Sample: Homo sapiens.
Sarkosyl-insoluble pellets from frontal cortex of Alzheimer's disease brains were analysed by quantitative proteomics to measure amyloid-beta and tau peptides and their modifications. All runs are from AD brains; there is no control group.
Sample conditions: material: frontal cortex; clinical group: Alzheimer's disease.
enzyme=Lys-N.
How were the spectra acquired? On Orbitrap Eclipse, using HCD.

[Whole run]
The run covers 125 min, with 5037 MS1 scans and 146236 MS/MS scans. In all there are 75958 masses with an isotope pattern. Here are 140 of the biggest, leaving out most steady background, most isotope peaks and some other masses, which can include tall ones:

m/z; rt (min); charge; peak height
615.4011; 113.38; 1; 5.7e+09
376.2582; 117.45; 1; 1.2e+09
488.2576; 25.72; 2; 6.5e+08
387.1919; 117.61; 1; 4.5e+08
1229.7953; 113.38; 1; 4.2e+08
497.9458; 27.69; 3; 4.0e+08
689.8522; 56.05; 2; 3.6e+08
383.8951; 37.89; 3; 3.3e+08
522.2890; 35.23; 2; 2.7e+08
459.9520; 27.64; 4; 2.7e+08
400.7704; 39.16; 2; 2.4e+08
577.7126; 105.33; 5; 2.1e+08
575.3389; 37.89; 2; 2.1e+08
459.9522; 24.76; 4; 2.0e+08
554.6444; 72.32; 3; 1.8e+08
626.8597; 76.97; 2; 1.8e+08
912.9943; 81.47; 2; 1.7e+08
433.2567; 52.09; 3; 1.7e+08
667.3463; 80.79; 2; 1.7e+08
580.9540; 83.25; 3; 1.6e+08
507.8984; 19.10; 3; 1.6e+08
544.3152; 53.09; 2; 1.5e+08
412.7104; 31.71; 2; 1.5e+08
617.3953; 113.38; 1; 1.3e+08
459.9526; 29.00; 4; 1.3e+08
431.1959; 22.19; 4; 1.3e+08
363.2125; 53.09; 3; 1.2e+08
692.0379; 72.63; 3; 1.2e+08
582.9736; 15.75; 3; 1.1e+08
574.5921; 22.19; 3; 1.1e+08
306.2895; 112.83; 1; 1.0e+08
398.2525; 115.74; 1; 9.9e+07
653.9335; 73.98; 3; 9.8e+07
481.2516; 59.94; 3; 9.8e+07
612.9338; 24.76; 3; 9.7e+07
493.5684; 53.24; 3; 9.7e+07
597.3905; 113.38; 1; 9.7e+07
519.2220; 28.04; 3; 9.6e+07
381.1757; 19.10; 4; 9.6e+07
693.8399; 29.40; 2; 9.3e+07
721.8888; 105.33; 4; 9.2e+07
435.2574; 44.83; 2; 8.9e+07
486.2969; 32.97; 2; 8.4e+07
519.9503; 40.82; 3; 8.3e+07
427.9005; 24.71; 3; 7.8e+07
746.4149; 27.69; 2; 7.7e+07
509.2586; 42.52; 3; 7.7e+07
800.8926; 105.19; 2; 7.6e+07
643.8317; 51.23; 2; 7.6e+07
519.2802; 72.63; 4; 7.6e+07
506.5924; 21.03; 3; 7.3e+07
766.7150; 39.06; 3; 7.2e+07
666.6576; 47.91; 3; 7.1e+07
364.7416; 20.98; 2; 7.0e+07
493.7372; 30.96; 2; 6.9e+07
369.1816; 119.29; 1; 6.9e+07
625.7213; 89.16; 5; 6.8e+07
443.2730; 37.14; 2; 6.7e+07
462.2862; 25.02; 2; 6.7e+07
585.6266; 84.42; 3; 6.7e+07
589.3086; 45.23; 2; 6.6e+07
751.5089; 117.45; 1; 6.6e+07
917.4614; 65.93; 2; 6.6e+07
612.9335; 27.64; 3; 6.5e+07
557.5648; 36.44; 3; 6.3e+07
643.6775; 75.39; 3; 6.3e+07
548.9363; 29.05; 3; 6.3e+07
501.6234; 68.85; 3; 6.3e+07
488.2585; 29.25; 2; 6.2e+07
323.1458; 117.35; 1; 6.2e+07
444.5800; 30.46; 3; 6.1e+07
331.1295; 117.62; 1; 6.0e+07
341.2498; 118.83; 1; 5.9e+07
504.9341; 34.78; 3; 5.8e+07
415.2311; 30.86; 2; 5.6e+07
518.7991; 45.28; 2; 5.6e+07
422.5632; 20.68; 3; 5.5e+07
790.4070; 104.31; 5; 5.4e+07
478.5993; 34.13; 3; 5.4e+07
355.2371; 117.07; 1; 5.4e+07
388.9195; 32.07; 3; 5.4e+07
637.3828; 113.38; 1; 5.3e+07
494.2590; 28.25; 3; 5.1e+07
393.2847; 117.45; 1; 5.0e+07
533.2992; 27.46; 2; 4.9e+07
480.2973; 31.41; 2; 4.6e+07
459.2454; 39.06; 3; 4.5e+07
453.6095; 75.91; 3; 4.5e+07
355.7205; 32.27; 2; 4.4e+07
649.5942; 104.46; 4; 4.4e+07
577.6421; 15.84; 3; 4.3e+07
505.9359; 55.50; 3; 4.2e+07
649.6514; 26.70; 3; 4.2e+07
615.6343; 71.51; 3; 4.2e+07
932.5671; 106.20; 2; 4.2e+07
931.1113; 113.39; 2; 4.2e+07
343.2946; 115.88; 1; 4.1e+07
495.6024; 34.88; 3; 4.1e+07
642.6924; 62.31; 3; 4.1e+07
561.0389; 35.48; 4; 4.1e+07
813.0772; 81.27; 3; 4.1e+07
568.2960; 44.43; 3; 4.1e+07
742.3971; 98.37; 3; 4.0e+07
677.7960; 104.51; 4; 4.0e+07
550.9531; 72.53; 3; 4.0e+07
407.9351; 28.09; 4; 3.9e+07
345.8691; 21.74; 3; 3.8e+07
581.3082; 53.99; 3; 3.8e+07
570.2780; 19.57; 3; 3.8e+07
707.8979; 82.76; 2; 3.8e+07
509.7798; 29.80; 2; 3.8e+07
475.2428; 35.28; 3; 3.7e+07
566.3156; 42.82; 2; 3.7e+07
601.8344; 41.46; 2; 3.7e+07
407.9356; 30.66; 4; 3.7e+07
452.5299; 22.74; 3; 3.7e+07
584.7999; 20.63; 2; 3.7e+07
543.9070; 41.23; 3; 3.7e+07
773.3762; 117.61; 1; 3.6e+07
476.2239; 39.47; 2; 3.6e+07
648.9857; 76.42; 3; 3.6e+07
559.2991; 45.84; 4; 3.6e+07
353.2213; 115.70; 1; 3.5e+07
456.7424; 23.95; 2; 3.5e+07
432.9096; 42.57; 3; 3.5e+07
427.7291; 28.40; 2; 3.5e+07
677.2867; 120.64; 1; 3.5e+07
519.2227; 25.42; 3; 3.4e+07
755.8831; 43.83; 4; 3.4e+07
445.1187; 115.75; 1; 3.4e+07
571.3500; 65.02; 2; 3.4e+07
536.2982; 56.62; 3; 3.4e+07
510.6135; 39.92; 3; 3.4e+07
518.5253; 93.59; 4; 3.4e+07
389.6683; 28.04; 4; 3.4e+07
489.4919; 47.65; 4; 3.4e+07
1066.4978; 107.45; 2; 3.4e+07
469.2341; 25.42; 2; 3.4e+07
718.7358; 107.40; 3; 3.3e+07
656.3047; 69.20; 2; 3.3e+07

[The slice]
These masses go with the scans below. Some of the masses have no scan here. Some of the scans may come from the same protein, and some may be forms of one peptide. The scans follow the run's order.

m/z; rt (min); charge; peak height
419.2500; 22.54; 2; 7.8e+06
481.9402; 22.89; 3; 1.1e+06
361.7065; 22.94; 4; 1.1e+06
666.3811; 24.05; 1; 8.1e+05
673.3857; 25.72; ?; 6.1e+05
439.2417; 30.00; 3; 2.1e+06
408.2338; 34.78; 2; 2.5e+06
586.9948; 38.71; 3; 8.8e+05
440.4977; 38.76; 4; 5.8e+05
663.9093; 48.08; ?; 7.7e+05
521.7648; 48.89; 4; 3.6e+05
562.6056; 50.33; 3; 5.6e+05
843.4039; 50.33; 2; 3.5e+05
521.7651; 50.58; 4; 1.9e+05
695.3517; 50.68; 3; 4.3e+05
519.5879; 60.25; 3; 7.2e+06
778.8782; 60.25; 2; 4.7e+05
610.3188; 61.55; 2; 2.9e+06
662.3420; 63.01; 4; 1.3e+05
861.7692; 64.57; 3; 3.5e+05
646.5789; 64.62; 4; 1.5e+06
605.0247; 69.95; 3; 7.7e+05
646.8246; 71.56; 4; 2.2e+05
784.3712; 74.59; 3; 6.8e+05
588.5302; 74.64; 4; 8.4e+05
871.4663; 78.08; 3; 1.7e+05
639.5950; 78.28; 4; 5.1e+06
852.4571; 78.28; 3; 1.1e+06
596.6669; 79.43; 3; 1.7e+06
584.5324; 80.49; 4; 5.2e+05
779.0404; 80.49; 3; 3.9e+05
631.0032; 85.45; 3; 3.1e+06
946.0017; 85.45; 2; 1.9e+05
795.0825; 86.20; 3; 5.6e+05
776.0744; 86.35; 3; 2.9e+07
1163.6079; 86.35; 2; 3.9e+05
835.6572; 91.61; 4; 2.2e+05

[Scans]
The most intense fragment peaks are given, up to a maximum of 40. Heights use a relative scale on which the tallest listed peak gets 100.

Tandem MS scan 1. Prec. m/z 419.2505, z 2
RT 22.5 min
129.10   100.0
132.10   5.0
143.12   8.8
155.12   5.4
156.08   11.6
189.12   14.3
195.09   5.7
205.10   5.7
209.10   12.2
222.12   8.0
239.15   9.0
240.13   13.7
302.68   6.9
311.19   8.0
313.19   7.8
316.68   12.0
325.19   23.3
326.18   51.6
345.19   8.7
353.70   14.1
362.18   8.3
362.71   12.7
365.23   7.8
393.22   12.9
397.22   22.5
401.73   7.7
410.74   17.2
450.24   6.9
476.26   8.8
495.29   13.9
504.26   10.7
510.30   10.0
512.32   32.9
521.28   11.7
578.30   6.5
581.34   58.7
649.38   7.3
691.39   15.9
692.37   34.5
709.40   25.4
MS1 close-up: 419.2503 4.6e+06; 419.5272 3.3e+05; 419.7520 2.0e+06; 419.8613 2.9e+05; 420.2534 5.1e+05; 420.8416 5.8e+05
Proposed peptides:
* KQALAHGL, probability 99%
Fragment assignments:
ion	m/z
y1+	132.10
y2+	189.12
y3+	326.18
y4+	397.22
y5+	510.30
y6+	581.34
y7+	709.40
b5+	512.32
b6+	649.38
b6++	325.19
b7++	353.70
y7-NH3+	692.37
b2-H2O+	239.15
b2-NH3+	240.13
b5-NH3+	495.29
b6-NH3++	316.68
b7-NH3++	345.19
prec-NH3++	410.74
int HG	195.09
int AH	209.10
int QAL	313.19
int ALAH	393.22

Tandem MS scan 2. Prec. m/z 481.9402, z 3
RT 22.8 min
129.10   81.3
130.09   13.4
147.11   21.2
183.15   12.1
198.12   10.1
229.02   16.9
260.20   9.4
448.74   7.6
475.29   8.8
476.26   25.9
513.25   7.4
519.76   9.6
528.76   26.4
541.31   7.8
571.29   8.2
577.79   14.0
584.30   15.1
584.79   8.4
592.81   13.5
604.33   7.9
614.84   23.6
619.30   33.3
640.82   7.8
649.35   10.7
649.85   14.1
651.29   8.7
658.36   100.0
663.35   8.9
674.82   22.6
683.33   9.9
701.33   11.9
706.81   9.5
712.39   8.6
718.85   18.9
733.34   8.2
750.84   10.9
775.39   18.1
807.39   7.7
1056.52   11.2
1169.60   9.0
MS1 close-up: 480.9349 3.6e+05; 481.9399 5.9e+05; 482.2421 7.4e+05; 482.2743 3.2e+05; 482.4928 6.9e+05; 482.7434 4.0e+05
Proposed peptides:
* KSFARIHETNLK, probability 99%
Fragment assignments:
ion	m/z
y1+	147.11
y2+	260.20
y4+	475.29
y5+	604.33
y9++	541.31
y10++	614.84
y11++	658.36
b10++	592.81
b11++	649.35
y1-H2O+	129.10
y1-NH3+	130.09
y11-NH3++	649.85
b2-H2O+	198.12
b10-NH3++	584.30
prec-NH3+++	476.26

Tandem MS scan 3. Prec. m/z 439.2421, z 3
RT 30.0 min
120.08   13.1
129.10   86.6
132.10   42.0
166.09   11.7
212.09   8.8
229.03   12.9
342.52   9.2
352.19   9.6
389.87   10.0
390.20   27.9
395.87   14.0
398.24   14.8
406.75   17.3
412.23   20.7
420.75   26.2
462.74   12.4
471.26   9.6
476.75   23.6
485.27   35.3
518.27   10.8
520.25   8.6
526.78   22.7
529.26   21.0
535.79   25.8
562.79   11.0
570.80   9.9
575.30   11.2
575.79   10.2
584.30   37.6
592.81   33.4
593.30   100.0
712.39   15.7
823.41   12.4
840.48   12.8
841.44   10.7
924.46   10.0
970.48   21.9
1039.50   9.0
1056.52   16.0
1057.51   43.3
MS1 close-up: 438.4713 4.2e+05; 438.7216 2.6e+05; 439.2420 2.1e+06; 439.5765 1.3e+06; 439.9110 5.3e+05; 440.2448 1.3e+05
Proposed peptides:
* KSFARIHETNL, probability 90%
Fragment assignments:
ion	m/z
y1+	132.10
b7+	840.48
b7++	420.75
b8++	485.27
b9++	535.79
b10++	592.81
b7-NH3++	412.23
b8-NH3++	476.75
b9-H2O++	526.78
b10-NH3++	584.30
imm(F)	120.08

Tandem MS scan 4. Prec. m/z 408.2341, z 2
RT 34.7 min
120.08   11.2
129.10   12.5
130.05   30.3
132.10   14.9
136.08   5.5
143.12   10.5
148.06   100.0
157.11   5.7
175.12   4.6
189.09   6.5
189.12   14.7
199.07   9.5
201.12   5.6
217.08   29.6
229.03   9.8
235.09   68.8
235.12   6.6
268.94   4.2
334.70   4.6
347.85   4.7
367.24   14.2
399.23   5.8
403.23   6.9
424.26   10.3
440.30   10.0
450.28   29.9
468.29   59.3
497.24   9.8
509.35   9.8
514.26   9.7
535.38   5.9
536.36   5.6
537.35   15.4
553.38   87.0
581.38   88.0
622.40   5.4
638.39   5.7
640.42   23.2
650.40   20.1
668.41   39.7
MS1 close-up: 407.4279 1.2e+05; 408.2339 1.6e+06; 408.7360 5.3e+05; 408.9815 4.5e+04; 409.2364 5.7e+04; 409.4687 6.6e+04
Proposed peptides:
* RPLTLSE, probability 95%
Fragment assignments:
ion	m/z
y1+	148.06
y2+	235.09
b3+	367.24
b4+	468.29
b5+	581.38
b6+	668.41
b6++	334.70
y1-H2O+	130.05
y2-H2O+	217.08
b4-H2O+	450.28
b6-H2O+	650.40
a4+	440.30
a5+	553.38
prec-H2O++	399.23
int LS	201.12

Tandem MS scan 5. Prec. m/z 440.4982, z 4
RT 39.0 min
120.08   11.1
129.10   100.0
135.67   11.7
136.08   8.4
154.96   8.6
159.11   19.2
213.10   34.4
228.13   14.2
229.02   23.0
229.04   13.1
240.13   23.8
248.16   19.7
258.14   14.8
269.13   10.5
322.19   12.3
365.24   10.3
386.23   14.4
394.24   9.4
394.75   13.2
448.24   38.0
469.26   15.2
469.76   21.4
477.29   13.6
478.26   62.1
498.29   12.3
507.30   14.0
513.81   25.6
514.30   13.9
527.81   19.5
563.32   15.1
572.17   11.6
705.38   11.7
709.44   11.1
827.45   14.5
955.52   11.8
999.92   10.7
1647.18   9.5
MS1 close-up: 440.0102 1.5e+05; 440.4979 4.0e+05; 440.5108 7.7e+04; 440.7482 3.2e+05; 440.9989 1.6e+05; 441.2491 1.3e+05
Proposed peptides:
* KTREGVVQGVASVAEKT, probability 90%
Fragment assignments:
ion	m/z
y2+	248.16
y4+	448.24
y7+	705.38
b9+	955.52
b9++	478.26
b10++	527.81
b11++	563.32
b9-H2O++	469.26
b9-NH3++	469.76
int GVA	228.13
int VAS-H2O	240.13
int VAS	258.14

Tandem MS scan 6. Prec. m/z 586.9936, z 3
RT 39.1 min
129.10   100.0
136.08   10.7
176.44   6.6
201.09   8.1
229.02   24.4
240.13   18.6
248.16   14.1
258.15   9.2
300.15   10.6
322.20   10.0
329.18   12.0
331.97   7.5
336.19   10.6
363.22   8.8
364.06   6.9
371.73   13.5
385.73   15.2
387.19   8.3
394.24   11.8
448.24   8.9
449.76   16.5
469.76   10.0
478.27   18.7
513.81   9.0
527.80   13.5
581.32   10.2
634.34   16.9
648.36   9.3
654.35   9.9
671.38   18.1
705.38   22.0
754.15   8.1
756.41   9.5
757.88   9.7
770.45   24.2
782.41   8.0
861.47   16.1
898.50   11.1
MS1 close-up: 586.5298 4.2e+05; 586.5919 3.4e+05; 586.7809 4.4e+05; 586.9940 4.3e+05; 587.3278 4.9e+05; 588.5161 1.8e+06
The same neutral mass as scan 5, in a different charge state and at about the same time. The peaks in common include scan 5's b9++, b10++, y2+, y4+ and y7+.
Proposed peptides:
* KTREGVVQGVASVAEKT, probability 99%
Fragment assignments:
ion	m/z
y2+	248.16
y4+	448.24
y6+	634.34
y7+	705.38
y9+	861.47
b4++	258.15
b6+	671.38
b6++	336.19
b7+	770.45
b7++	385.73
b8+	898.50
b8++	449.76
b9++	478.27
b10++	527.80
b15++	756.41
b6-NH3+	654.35
b9-NH3++	469.76
prec-NH3+++	581.32
int AE	201.09
int VAE	300.15
int AEK	329.18
int SVAE	387.19

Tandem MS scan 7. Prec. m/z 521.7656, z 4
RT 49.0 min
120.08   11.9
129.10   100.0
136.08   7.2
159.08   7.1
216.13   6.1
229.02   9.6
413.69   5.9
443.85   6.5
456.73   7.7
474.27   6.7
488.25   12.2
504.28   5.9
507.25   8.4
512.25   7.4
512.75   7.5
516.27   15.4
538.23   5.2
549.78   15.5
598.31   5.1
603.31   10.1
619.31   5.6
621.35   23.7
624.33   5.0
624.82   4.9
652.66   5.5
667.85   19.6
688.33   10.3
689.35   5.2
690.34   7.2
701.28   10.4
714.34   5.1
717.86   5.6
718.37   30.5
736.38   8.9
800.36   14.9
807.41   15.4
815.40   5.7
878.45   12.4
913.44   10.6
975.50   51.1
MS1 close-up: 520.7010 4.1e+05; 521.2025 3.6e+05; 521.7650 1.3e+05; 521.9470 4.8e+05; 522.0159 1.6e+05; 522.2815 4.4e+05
Proposed peptides:
* KIVYGH(+57.02)LDDPASQEIERG, probability 20%
* KIVYGHLD(+57.02)DPASQEIERG, probability 10%
* KIVYGHLDD(+57.02)PASQEIERG, probability 10%
Fragment assignments for the leading candidate:
ion	m/z
y4+	474.27
y5+	603.31
y17+++	652.66
b9++	549.78
b10++	598.31
y6-NH3+	714.34
y16-NH3++	913.44
b11-H2O++	624.82
imm(Y)	136.08

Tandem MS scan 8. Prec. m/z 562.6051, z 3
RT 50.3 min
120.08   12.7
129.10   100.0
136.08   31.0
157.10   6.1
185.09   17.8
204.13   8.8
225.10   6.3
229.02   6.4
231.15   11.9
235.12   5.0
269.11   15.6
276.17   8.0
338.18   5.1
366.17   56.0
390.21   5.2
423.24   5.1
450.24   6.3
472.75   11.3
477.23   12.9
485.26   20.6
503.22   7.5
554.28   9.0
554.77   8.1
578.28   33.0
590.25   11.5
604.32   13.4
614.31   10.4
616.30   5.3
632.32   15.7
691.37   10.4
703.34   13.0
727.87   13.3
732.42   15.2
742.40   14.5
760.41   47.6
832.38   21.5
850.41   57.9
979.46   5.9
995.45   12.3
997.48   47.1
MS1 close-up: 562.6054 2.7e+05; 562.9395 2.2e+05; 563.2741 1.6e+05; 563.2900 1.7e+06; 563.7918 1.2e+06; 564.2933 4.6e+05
Proposed peptides:
* KFNPETDYLTGTDGK, probability 99%
Fragment assignments:
ion	m/z
y2+	204.13
y5+	477.23
y6+	578.28
y7+	691.37
b2+	276.17
b3+	390.21
b5+	616.30
b7+	832.38
b8+	995.45
b9++	554.77
y1-H2O+	129.10
imm(F)	120.08
imm(Y)	136.08

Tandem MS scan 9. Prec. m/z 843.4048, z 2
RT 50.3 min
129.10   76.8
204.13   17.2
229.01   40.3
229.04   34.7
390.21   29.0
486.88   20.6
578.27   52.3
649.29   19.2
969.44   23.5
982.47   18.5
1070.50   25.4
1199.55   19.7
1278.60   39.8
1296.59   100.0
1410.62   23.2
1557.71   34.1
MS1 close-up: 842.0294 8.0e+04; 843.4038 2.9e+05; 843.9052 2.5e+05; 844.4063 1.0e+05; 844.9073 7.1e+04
Same neutral mass as scan 8, in a different charge state and at about the same time. The peaks in common include scan 8's b3+, y2+ and y6+.
Proposed peptides:
* KFNPETDYLTGTDGK, probability 99%
Fragment assignments:
ion	m/z
y2+	204.13
y6+	578.27
y9+	969.44
y10+	1070.50
y11+	1199.55
y12+	1296.59
y13+	1410.62
y14+	1557.71
b3+	390.21
y1-H2O+	129.10
y12-H2O+	1278.60

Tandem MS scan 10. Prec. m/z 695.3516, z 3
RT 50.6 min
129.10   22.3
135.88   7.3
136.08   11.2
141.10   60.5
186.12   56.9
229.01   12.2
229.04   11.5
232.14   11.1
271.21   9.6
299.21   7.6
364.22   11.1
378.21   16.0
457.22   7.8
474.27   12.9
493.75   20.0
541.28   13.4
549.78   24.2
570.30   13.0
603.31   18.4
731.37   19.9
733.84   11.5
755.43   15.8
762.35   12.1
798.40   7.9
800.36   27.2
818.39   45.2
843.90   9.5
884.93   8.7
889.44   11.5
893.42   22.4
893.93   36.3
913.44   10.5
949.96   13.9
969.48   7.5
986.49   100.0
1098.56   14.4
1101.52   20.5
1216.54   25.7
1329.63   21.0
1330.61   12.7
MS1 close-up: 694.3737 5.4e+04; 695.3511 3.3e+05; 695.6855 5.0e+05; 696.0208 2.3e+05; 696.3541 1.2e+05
Proposed peptides:
* (+57.02)-KIVYGHLDDPASQEIERG, probability 60%
* K(+57.02)IVYGHLDDPASQEIERG, probability 30%
Fragment assignments for the leading candidate:
ion	m/z
y2+	232.14
y4+	474.27
y5+	603.31
y6+	731.37
y7+	818.39
y8+	889.44
y9+	986.49
y9++	493.75
y10+	1101.52
y11+	1216.54
y12+	1329.63
y13++	733.84
y14++	762.35
y15++	843.90
y16++	893.42
y17++	949.96
b1+	186.12
b2+	299.21
b6+	755.43
b6++	378.21
b9+	1098.56
b9++	549.78
y9-NH3+	969.48
y16-NH3++	884.93
b2-H2O++	141.10
b9-NH3++	541.28
a2+	271.21
int VYGH	457.22
imm(Y)	136.08
y16++ 13C	893.93

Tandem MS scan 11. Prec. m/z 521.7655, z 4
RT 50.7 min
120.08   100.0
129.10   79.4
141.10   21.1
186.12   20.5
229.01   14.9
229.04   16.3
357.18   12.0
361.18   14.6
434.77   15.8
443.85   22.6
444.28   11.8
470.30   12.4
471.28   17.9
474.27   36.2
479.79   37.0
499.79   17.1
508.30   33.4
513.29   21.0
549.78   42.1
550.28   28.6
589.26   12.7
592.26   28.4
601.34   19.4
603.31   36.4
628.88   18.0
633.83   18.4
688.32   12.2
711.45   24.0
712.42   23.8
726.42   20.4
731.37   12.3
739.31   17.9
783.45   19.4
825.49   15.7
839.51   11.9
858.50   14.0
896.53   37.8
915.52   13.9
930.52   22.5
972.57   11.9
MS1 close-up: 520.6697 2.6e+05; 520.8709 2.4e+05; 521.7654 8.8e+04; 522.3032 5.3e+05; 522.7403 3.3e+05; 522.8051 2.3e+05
Proposed peptides:
* (+57.02)-KIVYGHLDDPASQEIERG, probability 10%
* KIVYGH(+57.02)LDDPASQEIERG, probability 10%
* KIVYGHLD(+57.02)DPASQEIERG, probability 5%
* KIVYGHLDD(+57.02)PASQEIERG, probability 5%
Fragment assignments for the leading candidate:
ion	m/z
y3+	361.18
y4+	474.27
y5+	603.31
y6+	731.37
b1+	186.12
b9++	549.78
b11++	633.83
y6-H2O++	357.18
b2-H2O++	141.10
b5-NH3+	601.34

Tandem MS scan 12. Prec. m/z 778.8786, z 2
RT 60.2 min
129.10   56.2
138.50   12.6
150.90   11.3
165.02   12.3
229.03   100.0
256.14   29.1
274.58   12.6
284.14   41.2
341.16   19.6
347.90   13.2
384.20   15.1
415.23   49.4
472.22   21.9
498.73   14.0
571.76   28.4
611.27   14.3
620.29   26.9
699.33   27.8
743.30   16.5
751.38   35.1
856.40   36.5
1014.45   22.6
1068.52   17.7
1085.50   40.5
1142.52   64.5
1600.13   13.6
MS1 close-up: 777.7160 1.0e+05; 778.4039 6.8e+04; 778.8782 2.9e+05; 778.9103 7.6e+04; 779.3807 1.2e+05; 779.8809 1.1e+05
Proposed peptides:
* KC(+57.02)TTDHISAAGPWL, probability 99%
Fragment assignments:
ion	m/z
y3+	415.23
b6+	743.30
b7+	856.40
b8++	472.22
b9+	1014.45
b10+	1085.50
b11+	1142.52
b11++	571.76
b12++	620.29
b9-H2O++	498.73
int PW-CO	256.14
int PW	284.14
int GPW	341.16

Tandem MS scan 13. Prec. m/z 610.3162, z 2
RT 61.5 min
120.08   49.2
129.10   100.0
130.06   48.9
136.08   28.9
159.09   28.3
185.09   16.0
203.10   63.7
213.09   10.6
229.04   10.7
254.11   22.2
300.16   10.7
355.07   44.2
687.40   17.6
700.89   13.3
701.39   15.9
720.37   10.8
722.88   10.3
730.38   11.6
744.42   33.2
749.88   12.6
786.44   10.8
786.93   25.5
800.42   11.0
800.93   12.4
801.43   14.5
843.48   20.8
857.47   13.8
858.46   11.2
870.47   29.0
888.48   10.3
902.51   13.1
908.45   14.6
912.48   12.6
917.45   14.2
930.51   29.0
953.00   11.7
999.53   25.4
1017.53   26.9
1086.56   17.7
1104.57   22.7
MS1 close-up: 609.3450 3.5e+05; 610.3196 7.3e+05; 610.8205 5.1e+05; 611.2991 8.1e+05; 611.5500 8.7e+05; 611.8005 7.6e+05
Proposed peptides:
* KLTGSLSGWSSP, probability 90%
Fragment assignments:
ion	m/z
y2+	203.10
b7+	687.40
b8+	744.42
b9+	930.51
b10+	1017.53
b11+	1104.57
y2-H2O+	185.09
b9-H2O+	912.48
b10-H2O+	999.53
b11-H2O+	1086.56
a9+	902.51
imm(W)	159.09

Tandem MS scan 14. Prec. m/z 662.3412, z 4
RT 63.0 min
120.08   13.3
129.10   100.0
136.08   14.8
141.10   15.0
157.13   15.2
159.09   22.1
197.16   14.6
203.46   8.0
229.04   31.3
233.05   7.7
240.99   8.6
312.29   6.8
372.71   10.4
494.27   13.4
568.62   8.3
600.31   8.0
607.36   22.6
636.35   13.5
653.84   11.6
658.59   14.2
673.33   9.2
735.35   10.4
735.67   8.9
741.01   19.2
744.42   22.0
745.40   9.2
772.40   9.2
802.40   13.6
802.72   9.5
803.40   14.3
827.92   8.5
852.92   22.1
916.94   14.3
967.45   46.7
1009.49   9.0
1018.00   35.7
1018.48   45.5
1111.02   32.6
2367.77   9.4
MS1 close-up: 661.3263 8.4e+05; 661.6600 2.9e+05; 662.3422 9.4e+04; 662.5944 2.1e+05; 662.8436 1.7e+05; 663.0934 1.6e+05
Proposed peptides:
* KIAIWTTEC(+57.02)ENREAVTHIGRVY, probability 90%
Fragment assignments:
ion	m/z
y4+	494.27
y5+	607.36
y6+	744.42
y6++	372.71
y13++	772.40
y14+++	568.62
y15++	916.94
y16++	967.45
y17++	1018.00
y18++	1111.02
y18+++	741.01
y20+++	802.40
y17-NH3++	1009.49
imm(Y)	136.08
imm(W)	159.09

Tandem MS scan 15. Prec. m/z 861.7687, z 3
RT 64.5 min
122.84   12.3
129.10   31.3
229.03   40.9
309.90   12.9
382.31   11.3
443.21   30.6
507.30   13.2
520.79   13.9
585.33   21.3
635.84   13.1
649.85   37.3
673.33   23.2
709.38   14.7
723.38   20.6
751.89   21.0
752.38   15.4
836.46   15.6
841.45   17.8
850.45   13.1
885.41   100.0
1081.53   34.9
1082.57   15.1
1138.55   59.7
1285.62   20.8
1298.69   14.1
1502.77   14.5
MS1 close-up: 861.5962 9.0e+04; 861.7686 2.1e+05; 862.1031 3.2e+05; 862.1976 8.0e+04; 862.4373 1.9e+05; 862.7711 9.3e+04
Proposed peptides:
* KANSVRNAVTQEFGPVPDTARYY, probability 90%
Fragment assignments:
ion	m/z
y5+	673.33
y7+	885.41
y7++	443.21
y9+	1081.53
y10+	1138.55
y11+	1285.62
b8+	841.45
b11++	585.33
b12+	1298.69
b12++	649.85
b13++	723.38
b14+	1502.77
b14++	751.89

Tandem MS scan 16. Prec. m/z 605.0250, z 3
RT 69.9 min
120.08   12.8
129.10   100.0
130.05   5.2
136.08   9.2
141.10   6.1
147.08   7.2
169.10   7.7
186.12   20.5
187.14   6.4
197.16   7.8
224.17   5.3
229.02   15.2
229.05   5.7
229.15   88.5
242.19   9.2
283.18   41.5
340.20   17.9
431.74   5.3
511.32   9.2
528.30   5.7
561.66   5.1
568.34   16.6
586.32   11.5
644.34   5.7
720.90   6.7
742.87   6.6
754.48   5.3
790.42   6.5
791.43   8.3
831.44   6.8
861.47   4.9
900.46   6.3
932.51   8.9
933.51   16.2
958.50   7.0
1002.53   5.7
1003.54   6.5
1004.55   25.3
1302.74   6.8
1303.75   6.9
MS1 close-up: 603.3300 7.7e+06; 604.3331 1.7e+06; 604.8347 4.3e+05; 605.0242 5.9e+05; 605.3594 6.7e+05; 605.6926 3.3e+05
Proposed peptides:
* KLTIQGLKD(+57.02)FTPGKPL, probability 15%
* KLTIQGLKDFTPGK(+57.02)PL, probability 10%
* KLTIQGLK(+57.02)DFTPGKPL, probability 10%
Fragment assignments for the leading candidate:
ion	m/z
y2+	229.15
y5+	511.32
b2+	242.19
b7+	754.48
b11+	1302.74
b2-H2O+	224.17
int PGK	283.18
imm(F)	120.08
b11+ 13C	1303.75

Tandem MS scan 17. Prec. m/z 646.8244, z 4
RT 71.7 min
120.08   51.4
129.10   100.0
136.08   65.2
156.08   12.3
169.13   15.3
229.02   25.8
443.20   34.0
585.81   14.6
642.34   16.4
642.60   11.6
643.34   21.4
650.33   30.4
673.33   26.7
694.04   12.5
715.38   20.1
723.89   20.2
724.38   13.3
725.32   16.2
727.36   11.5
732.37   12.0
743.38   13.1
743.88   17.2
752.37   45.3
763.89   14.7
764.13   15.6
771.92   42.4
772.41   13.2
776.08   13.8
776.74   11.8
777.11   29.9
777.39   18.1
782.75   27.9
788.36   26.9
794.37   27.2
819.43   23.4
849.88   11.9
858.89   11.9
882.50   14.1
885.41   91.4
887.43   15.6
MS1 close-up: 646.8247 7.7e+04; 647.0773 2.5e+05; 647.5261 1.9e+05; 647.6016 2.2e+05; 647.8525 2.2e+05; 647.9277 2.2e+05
Proposed peptides:
* KANSVRN(+0.98)AVTQEFGPVPDTARYY, probability 40%
* KAN(+0.98)SVRNAVTQEFGPVPDTARYY, probability 30%
* KANSVRNAVTQ(+0.98)EFGPVPDTARYY, probability 10%
Fragment assignments for the leading candidate:
ion	m/z
y5+	673.33
y6+	788.36
y7+	885.41
y7++	443.20
b11++	585.81
b12++	650.33
b14++	752.37
b14-H2O++	743.38
imm(F)	120.08
imm(Y)	136.08
b14-H2O++ 13C	743.88

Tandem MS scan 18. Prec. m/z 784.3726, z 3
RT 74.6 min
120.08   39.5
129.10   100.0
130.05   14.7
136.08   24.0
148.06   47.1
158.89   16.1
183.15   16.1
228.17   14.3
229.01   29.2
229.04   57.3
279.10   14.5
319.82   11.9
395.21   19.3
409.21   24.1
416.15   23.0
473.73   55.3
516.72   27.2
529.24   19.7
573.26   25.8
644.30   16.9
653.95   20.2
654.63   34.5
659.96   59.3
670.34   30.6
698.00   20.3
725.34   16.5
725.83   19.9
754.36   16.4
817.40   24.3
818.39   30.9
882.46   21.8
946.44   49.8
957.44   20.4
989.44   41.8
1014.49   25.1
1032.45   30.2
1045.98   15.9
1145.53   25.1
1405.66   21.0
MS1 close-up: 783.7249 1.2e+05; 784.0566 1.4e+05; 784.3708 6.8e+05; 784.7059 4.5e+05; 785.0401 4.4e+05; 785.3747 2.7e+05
Proposed peptides:
* KVAM(+15.99)SHFEPNEYIHYDLLE, probability 90%
Fragment assignments:
ion	m/z
y1+	148.06
y11+	1405.66
b2+	228.17
b6+	670.34
b7+	817.40
b7++	409.21
b8+	946.44
b8++	473.73
b12++	725.34
b16++	989.44
b17++	1045.98
y1-H2O+	130.05
int IHYD	529.24
imm(F)	120.08
imm(Y)	136.08

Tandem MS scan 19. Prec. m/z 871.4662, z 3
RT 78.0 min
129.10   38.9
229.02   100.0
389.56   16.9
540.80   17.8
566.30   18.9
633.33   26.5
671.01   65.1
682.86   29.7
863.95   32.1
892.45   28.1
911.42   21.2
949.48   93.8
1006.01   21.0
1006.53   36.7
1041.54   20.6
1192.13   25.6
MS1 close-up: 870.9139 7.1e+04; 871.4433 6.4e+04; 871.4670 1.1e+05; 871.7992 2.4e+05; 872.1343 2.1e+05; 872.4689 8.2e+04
Proposed peptides:
* KTKEQASH(+57.02)LGGAVFSGAGNIAAATGLV, probability 20%
* KTK(+57.02)EQASHLGGAVFSGAGNIAAATGLV, probability 10%
* KTKE(+57.02)QASHLGGAVFSGAGNIAAATGLV, probability 10%
Fragment assignments for the leading candidate:
ion	m/z
y25++	1192.13
b9++	540.80
b12++	633.33
b13++	682.86
b17++	863.95
b18++	892.45
b19++	949.48
b20++	1006.01
b21++	1041.54

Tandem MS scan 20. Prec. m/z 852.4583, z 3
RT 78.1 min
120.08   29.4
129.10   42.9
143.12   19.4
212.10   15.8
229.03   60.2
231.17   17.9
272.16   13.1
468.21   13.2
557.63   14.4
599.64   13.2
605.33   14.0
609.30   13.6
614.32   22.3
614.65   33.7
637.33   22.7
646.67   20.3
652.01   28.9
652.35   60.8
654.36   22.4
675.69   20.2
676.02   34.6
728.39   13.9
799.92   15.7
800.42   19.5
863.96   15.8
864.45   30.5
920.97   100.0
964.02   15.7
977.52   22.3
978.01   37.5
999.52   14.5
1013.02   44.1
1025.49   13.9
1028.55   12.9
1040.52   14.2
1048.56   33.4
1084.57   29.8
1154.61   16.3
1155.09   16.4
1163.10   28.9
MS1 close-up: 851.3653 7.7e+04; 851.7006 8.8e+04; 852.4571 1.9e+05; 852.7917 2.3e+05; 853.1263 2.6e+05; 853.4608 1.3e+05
Proposed peptides:
* KTKEQASHLGGAVFSGAGNIAAATGLV, probability 90%
Fragment assignments:
ion	m/z
y2+	231.17
b13++	654.36
b16++	799.92
b18++	863.96
b19++	920.97
b20++	977.52
b21++	1013.02
b22++	1048.56
b25++	1163.10
y13-NH3+	1084.57
y25-H2O++	1154.61
y25-NH3++	1155.09
imm(F)	120.08
b16++ 13C	800.42
b18++ 13C	864.45

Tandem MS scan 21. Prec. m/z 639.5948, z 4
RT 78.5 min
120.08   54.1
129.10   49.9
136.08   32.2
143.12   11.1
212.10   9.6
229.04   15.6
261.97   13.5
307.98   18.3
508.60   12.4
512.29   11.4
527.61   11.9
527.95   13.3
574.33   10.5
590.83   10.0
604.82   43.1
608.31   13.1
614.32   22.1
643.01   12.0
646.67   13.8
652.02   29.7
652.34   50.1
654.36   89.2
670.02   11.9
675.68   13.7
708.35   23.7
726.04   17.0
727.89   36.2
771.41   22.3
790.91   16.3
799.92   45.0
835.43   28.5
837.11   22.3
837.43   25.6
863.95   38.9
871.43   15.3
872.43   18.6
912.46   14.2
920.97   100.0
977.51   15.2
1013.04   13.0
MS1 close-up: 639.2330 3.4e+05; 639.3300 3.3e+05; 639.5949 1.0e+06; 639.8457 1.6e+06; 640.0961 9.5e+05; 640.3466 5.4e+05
The same neutral mass as scan 20, in a different charge state and at about the same time. Recurring here: scan 20's b13++, b16++, b18++, b19++, b20++ and b21++.
Proposed peptides:
* KTKEQASHLGGAVFSGAGNIAAATGLV, probability 90%
Fragment assignments:
ion	m/z
b9++	512.29
b12++	604.82
b13++	654.36
b14++	727.89
b15++	771.41
b16++	799.92
b17++	835.43
b18++	863.95
b19++	920.97
b19+++	614.32
b20++	977.51
b20+++	652.02
b21++	1013.04
b21+++	675.68
b16-H2O++	790.91
b19-NH3++	912.46
imm(F)	120.08

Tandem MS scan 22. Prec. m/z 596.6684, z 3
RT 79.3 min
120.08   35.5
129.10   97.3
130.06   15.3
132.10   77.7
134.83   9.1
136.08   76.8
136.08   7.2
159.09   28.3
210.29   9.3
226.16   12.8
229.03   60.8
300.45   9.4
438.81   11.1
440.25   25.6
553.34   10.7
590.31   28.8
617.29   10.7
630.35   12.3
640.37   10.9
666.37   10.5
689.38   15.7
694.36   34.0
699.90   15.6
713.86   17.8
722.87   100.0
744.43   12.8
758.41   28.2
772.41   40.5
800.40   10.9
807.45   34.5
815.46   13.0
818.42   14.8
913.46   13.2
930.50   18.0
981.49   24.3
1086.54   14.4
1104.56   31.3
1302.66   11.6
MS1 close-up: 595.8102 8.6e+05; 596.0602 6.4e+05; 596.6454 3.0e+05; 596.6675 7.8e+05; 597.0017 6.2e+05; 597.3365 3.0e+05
Against scan 13, the neutral mass is about 568.37 Da heavier. Shared peaks include that scan's b8+, b9+ and b11+.
Proposed peptides:
* KLTGSLSGWSSPKDVIL, probability 90%
Fragment assignments:
ion	m/z
y1+	132.10
b8+	744.43
b9+	930.50
b11+	1104.56
b14++	722.87
b15++	772.41
b9-NH3+	913.46
b11-H2O+	1086.54
b14-H2O++	713.86
int PKDV	440.25
int PKDVI	553.34
imm(W)	159.09

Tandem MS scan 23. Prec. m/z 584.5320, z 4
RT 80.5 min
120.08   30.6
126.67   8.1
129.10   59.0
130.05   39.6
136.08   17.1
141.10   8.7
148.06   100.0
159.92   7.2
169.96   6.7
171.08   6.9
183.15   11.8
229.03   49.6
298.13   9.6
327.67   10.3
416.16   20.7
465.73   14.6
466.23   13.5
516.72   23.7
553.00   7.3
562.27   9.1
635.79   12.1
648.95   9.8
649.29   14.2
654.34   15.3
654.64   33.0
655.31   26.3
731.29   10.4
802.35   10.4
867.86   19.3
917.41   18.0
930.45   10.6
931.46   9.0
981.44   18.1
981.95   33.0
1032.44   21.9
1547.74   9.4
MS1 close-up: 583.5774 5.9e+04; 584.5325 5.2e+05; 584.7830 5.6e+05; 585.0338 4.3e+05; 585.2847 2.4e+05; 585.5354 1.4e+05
Against scan 18, the neutral mass is about 16.00 Da lighter. The peaks in common include scan 18's y1+. Shifted by that mass, divided by the ion's charge: that scan's b6+ to 654.34, b8+ to 930.45, b8++ to 465.73, b16++ to 981.44.
Proposed peptides:
* KVAMSHFEPNEYIHYDLLE, probability 90%
Fragment assignments:
ion	m/z
y1+	148.06
b6+	654.34
b6++	327.67
b8+	930.45
b8++	465.73
b11++	635.79
b16++	981.44
b16+++	654.64
y1-H2O+	130.05
b3-H2O++	141.10
b10-H2O++	562.27
int HYD	416.16
imm(F)	120.08
imm(Y)	136.08
b16++ 13C	981.95

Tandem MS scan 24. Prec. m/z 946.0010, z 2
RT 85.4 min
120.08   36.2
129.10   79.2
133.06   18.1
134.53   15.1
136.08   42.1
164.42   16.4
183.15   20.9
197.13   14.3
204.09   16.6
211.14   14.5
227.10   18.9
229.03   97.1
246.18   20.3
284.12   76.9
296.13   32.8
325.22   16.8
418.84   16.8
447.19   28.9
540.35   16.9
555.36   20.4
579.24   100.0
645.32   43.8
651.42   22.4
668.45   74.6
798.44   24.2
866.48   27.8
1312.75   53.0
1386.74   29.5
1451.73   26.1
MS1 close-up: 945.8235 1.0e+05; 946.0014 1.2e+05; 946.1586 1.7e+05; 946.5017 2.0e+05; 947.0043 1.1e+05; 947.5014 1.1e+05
Proposed peptides:
* KKQGLLPLTFADPADYN, probability 90%
Fragment assignments:
ion	m/z
y1+	133.06
y2+	296.13
y5+	579.24
b5+	555.36
b6+	668.45
b12+	1312.75
b15++	798.44
b6-NH3+	651.42
int LP-CO	183.15
int LP	211.14
int ADP	284.12
int PADY	447.19
int PLTFAD	645.32
imm(F)	120.08
imm(Y)	136.08

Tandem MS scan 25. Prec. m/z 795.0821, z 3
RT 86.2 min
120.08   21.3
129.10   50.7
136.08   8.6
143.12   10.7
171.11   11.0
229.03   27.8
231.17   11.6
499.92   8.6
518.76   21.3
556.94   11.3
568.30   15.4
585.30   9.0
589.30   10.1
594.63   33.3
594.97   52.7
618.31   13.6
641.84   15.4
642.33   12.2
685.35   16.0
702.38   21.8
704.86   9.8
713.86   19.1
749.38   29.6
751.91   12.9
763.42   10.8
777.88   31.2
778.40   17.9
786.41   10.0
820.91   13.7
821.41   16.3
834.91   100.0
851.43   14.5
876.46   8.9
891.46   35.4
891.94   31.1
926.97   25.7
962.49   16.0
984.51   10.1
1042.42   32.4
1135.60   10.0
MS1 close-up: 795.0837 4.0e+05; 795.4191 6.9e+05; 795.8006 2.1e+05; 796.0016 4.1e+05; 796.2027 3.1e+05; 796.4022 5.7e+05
Proposed peptides:
* KEQASH(+57.02)LGGAVFSGAGNIAAATGLV, probability 50%
* KE(+57.02)QASHLGGAVFSGAGNIAAATGLV, probability 20%
Fragment assignments for the leading candidate:
ion	m/z
y2+	231.17
b7+	851.43
b10++	518.76
b11+	1135.60
b11++	568.30
b12++	641.84
b13++	685.35
b14++	713.86
b15++	749.38
b16++	777.88
b17++	834.91
b18++	891.46
b19++	926.97
b20++	962.49
b14-H2O++	704.86
int LG-CO	143.12
int LG	171.11
imm(F)	120.08

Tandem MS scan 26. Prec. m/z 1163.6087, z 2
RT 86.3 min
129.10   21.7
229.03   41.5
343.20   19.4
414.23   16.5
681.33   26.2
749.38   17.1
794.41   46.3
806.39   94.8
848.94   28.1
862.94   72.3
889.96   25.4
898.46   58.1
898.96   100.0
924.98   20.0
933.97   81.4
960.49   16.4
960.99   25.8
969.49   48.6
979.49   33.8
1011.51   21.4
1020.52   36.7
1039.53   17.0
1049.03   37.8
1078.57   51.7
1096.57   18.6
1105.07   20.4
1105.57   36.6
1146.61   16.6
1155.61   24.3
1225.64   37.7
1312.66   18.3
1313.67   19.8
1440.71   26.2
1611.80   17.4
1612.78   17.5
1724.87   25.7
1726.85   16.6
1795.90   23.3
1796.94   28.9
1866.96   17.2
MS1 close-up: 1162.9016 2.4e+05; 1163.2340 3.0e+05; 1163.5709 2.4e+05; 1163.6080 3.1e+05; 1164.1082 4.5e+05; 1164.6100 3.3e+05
Compared with scan 21, the neutral mass is about 229.15 Da lighter. Shifted by that mass, divided by the ion's charge: scan 21's b18++ to 749.38 (b16++ here), b19++ to 806.39 (b17++ here), b20++ to 862.94 (b18++ here), b21++ to 898.46 (b19++ here).
Proposed peptides:
* KEQASHLGGAVFSGAGNIAAATGLV, probability 99%
Fragment assignments:
ion	m/z
b6+	681.33
b7+	794.41
b10+	979.49
b11+	1078.57
b12+	1225.64
b13+	1312.66
b15+	1440.71
b16++	749.38
b17+	1611.80
b17++	806.39
b18+	1724.87
b18++	862.94
b19+	1795.90
b19++	898.46
b20+	1866.96
b20++	933.97
b21++	969.49
b24++	1105.07
b19-NH3++	889.96
b20-H2O++	924.98
b21-H2O++	960.49
b21-NH3++	960.99
b22-NH3++	1011.51
b23-H2O++	1039.53
b24-NH3++	1096.57
int ATGL	343.20
b19++ 13C	898.96
b24++ 13C	1105.57
b13+ 13C	1313.67

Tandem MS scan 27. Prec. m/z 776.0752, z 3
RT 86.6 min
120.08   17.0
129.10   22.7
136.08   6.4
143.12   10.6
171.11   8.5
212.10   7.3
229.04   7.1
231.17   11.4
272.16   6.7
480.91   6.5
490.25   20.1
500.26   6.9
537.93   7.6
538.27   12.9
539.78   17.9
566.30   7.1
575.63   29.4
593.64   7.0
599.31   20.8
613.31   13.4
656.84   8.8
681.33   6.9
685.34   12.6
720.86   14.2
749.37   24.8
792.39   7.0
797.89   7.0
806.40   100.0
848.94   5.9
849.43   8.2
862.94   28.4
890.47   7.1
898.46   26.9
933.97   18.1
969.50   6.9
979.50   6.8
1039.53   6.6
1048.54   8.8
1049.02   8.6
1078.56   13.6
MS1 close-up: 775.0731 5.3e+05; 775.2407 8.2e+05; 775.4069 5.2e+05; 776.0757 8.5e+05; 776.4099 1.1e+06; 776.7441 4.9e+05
The same neutral mass as scan 26, in a different charge state and at about the same time. Recurring here: that scan's b10+, b11+, b16++, b17++, b18++, b19++, b20++ and b21++.
Proposed peptides:
* KEQASHLGGAVFSGAGNIAAATGLV, probability 99%
Fragment assignments:
ion	m/z
y2+	231.17
b6+	681.33
b10+	979.50
b10++	490.25
b11+	1078.56
b11++	539.78
b12++	613.31
b13++	656.84
b14++	685.34
b15++	720.86
b16++	749.37
b17++	806.40
b18++	862.94
b19++	898.46
b20++	933.97
b21++	969.50
b23++	1048.54
b17-NH3++	797.89
b23-H2O++	1039.53
int LG-CO	143.12
int LG	171.11
int TGL	272.16
imm(F)	120.08

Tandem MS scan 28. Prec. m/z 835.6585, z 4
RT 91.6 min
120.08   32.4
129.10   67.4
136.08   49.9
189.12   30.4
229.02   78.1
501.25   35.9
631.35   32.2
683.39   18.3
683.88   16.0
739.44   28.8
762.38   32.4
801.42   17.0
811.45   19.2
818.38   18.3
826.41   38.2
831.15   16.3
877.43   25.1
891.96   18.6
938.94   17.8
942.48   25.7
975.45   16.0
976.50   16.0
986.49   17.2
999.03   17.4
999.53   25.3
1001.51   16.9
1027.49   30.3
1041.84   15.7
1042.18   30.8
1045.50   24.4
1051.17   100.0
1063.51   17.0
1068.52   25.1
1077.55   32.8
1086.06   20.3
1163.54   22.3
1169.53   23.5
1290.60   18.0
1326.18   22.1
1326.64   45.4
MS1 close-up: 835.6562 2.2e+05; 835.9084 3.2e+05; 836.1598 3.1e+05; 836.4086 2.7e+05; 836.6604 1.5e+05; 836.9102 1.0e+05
Proposed peptides:
* KEGWPLDIRVGLIGSC(+57.02)TNSSYEDMGRSAAVA, probability 90%
Fragment assignments:
ion	m/z
y2+	189.12
y7+	631.35
y8+	762.38
y9+	877.43
y11+	1169.53
b4+	501.25
b7+	826.41
b13++	739.44
b15++	811.45
b18++	999.03
b20++	1086.06
b28+++	1027.49
b29+++	1051.17
b20-NH3++	1077.55
prec-H2O++++	831.15
imm(Y)	136.08
b18++ 13C	999.53

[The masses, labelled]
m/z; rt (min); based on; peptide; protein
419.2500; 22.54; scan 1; KQALAHGL; ACO2
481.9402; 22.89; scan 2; KSFARIHETNLK; ACO2
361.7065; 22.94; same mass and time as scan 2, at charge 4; KSFARIHETNLK; ACO2
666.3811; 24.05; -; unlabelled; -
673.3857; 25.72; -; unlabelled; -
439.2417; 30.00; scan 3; KSFARIHETNL; ACO2
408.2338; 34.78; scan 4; RPLTLSE; ACO2
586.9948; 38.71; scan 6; KTREGVVQGVASVAEKT; SNCB
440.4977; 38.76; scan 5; KTREGVVQGVASVAEKT; SNCB
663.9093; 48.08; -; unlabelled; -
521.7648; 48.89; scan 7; KIVYGH(+57.02)LDDPASQEIERG (only a guess); ACO2, if the peptide is right
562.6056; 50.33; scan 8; KFNPETDYLTGTDGK; ACO2
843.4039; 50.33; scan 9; KFNPETDYLTGTDGK; ACO2
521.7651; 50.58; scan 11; (+57.02)-KIVYGHLDDPASQEIERG (only a guess); ACO2, if the peptide is right
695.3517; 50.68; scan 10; (+57.02)-KIVYGHLDDPASQEIERG (site uncertain); ACO2
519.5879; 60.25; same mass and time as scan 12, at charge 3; KC(+57.02)TTDHISAAGPWL; ACO2
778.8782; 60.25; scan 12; KC(+57.02)TTDHISAAGPWL; ACO2
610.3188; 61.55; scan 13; KLTGSLSGWSSP; ACO2
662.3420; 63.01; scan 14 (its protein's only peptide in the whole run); KIAIWTTEC(+57.02)ENREAVTHIGRVY; EIF4E (rests on one peptide)
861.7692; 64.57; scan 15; KANSVRNAVTQEFGPVPDTARYY; ACO2
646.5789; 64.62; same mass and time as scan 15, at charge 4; KANSVRNAVTQEFGPVPDTARYY; ACO2
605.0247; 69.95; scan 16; KLTIQGLKD(+57.02)FTPGKPL (only a guess); ACO2, if the peptide is right
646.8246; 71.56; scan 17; KANSVRN(+0.98)AVTQEFGPVPDTARYY (site uncertain); ACO2
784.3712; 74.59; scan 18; KVAM(+15.99)SHFEPNEYIHYDLLE; ACO2
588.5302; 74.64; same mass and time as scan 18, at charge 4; KVAM(+15.99)SHFEPNEYIHYDLLE; ACO2
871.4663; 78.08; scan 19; KTKEQASH(+57.02)LGGAVFSGAGNIAAATGLV (only a guess); SNCB, if the peptide is right
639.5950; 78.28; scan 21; KTKEQASHLGGAVFSGAGNIAAATGLV; SNCB
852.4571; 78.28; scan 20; KTKEQASHLGGAVFSGAGNIAAATGLV; SNCB
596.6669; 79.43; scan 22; KLTGSLSGWSSPKDVIL; ACO2
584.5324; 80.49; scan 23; KVAMSHFEPNEYIHYDLLE; ACO2
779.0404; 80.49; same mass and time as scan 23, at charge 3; KVAMSHFEPNEYIHYDLLE; ACO2
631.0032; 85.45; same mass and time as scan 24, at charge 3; KKQGLLPLTFADPADYN; ACO2
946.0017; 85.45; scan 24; KKQGLLPLTFADPADYN; ACO2
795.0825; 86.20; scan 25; KEQASH(+57.02)LGGAVFSGAGNIAAATGLV (only a guess); SNCB, if the peptide is right
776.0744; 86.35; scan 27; KEQASHLGGAVFSGAGNIAAATGLV; SNCB
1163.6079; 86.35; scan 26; KEQASHLGGAVFSGAGNIAAATGLV; SNCB
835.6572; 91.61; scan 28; KEGWPLDIRVGLIGSC(+57.02)TNSSYEDMGRSAAVA; ACO2

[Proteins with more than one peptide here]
- Scans 1, 2, 3, 4, 8, 9, 10, 12, 13, 15, 17, 18, 22, 23, 24 and 28: 13 peptides of Aconitate hydratase, mitochondrial (ACO2, Q99798). These scans cover residues 31-49, 61-85, 233-249, 370-408, 506-520, 591-604, 628-650 and 689-716 of its 780 residues. Scans 7, 11 and 16 may belong here too.
- Scans 5, 6, 20, 21, 26 and 27: 3 peptides of Beta-synuclein (SNCB, Q16143). These scans cover residues 43-84 of its 134 residues. Scans 19 and 25 may belong here too.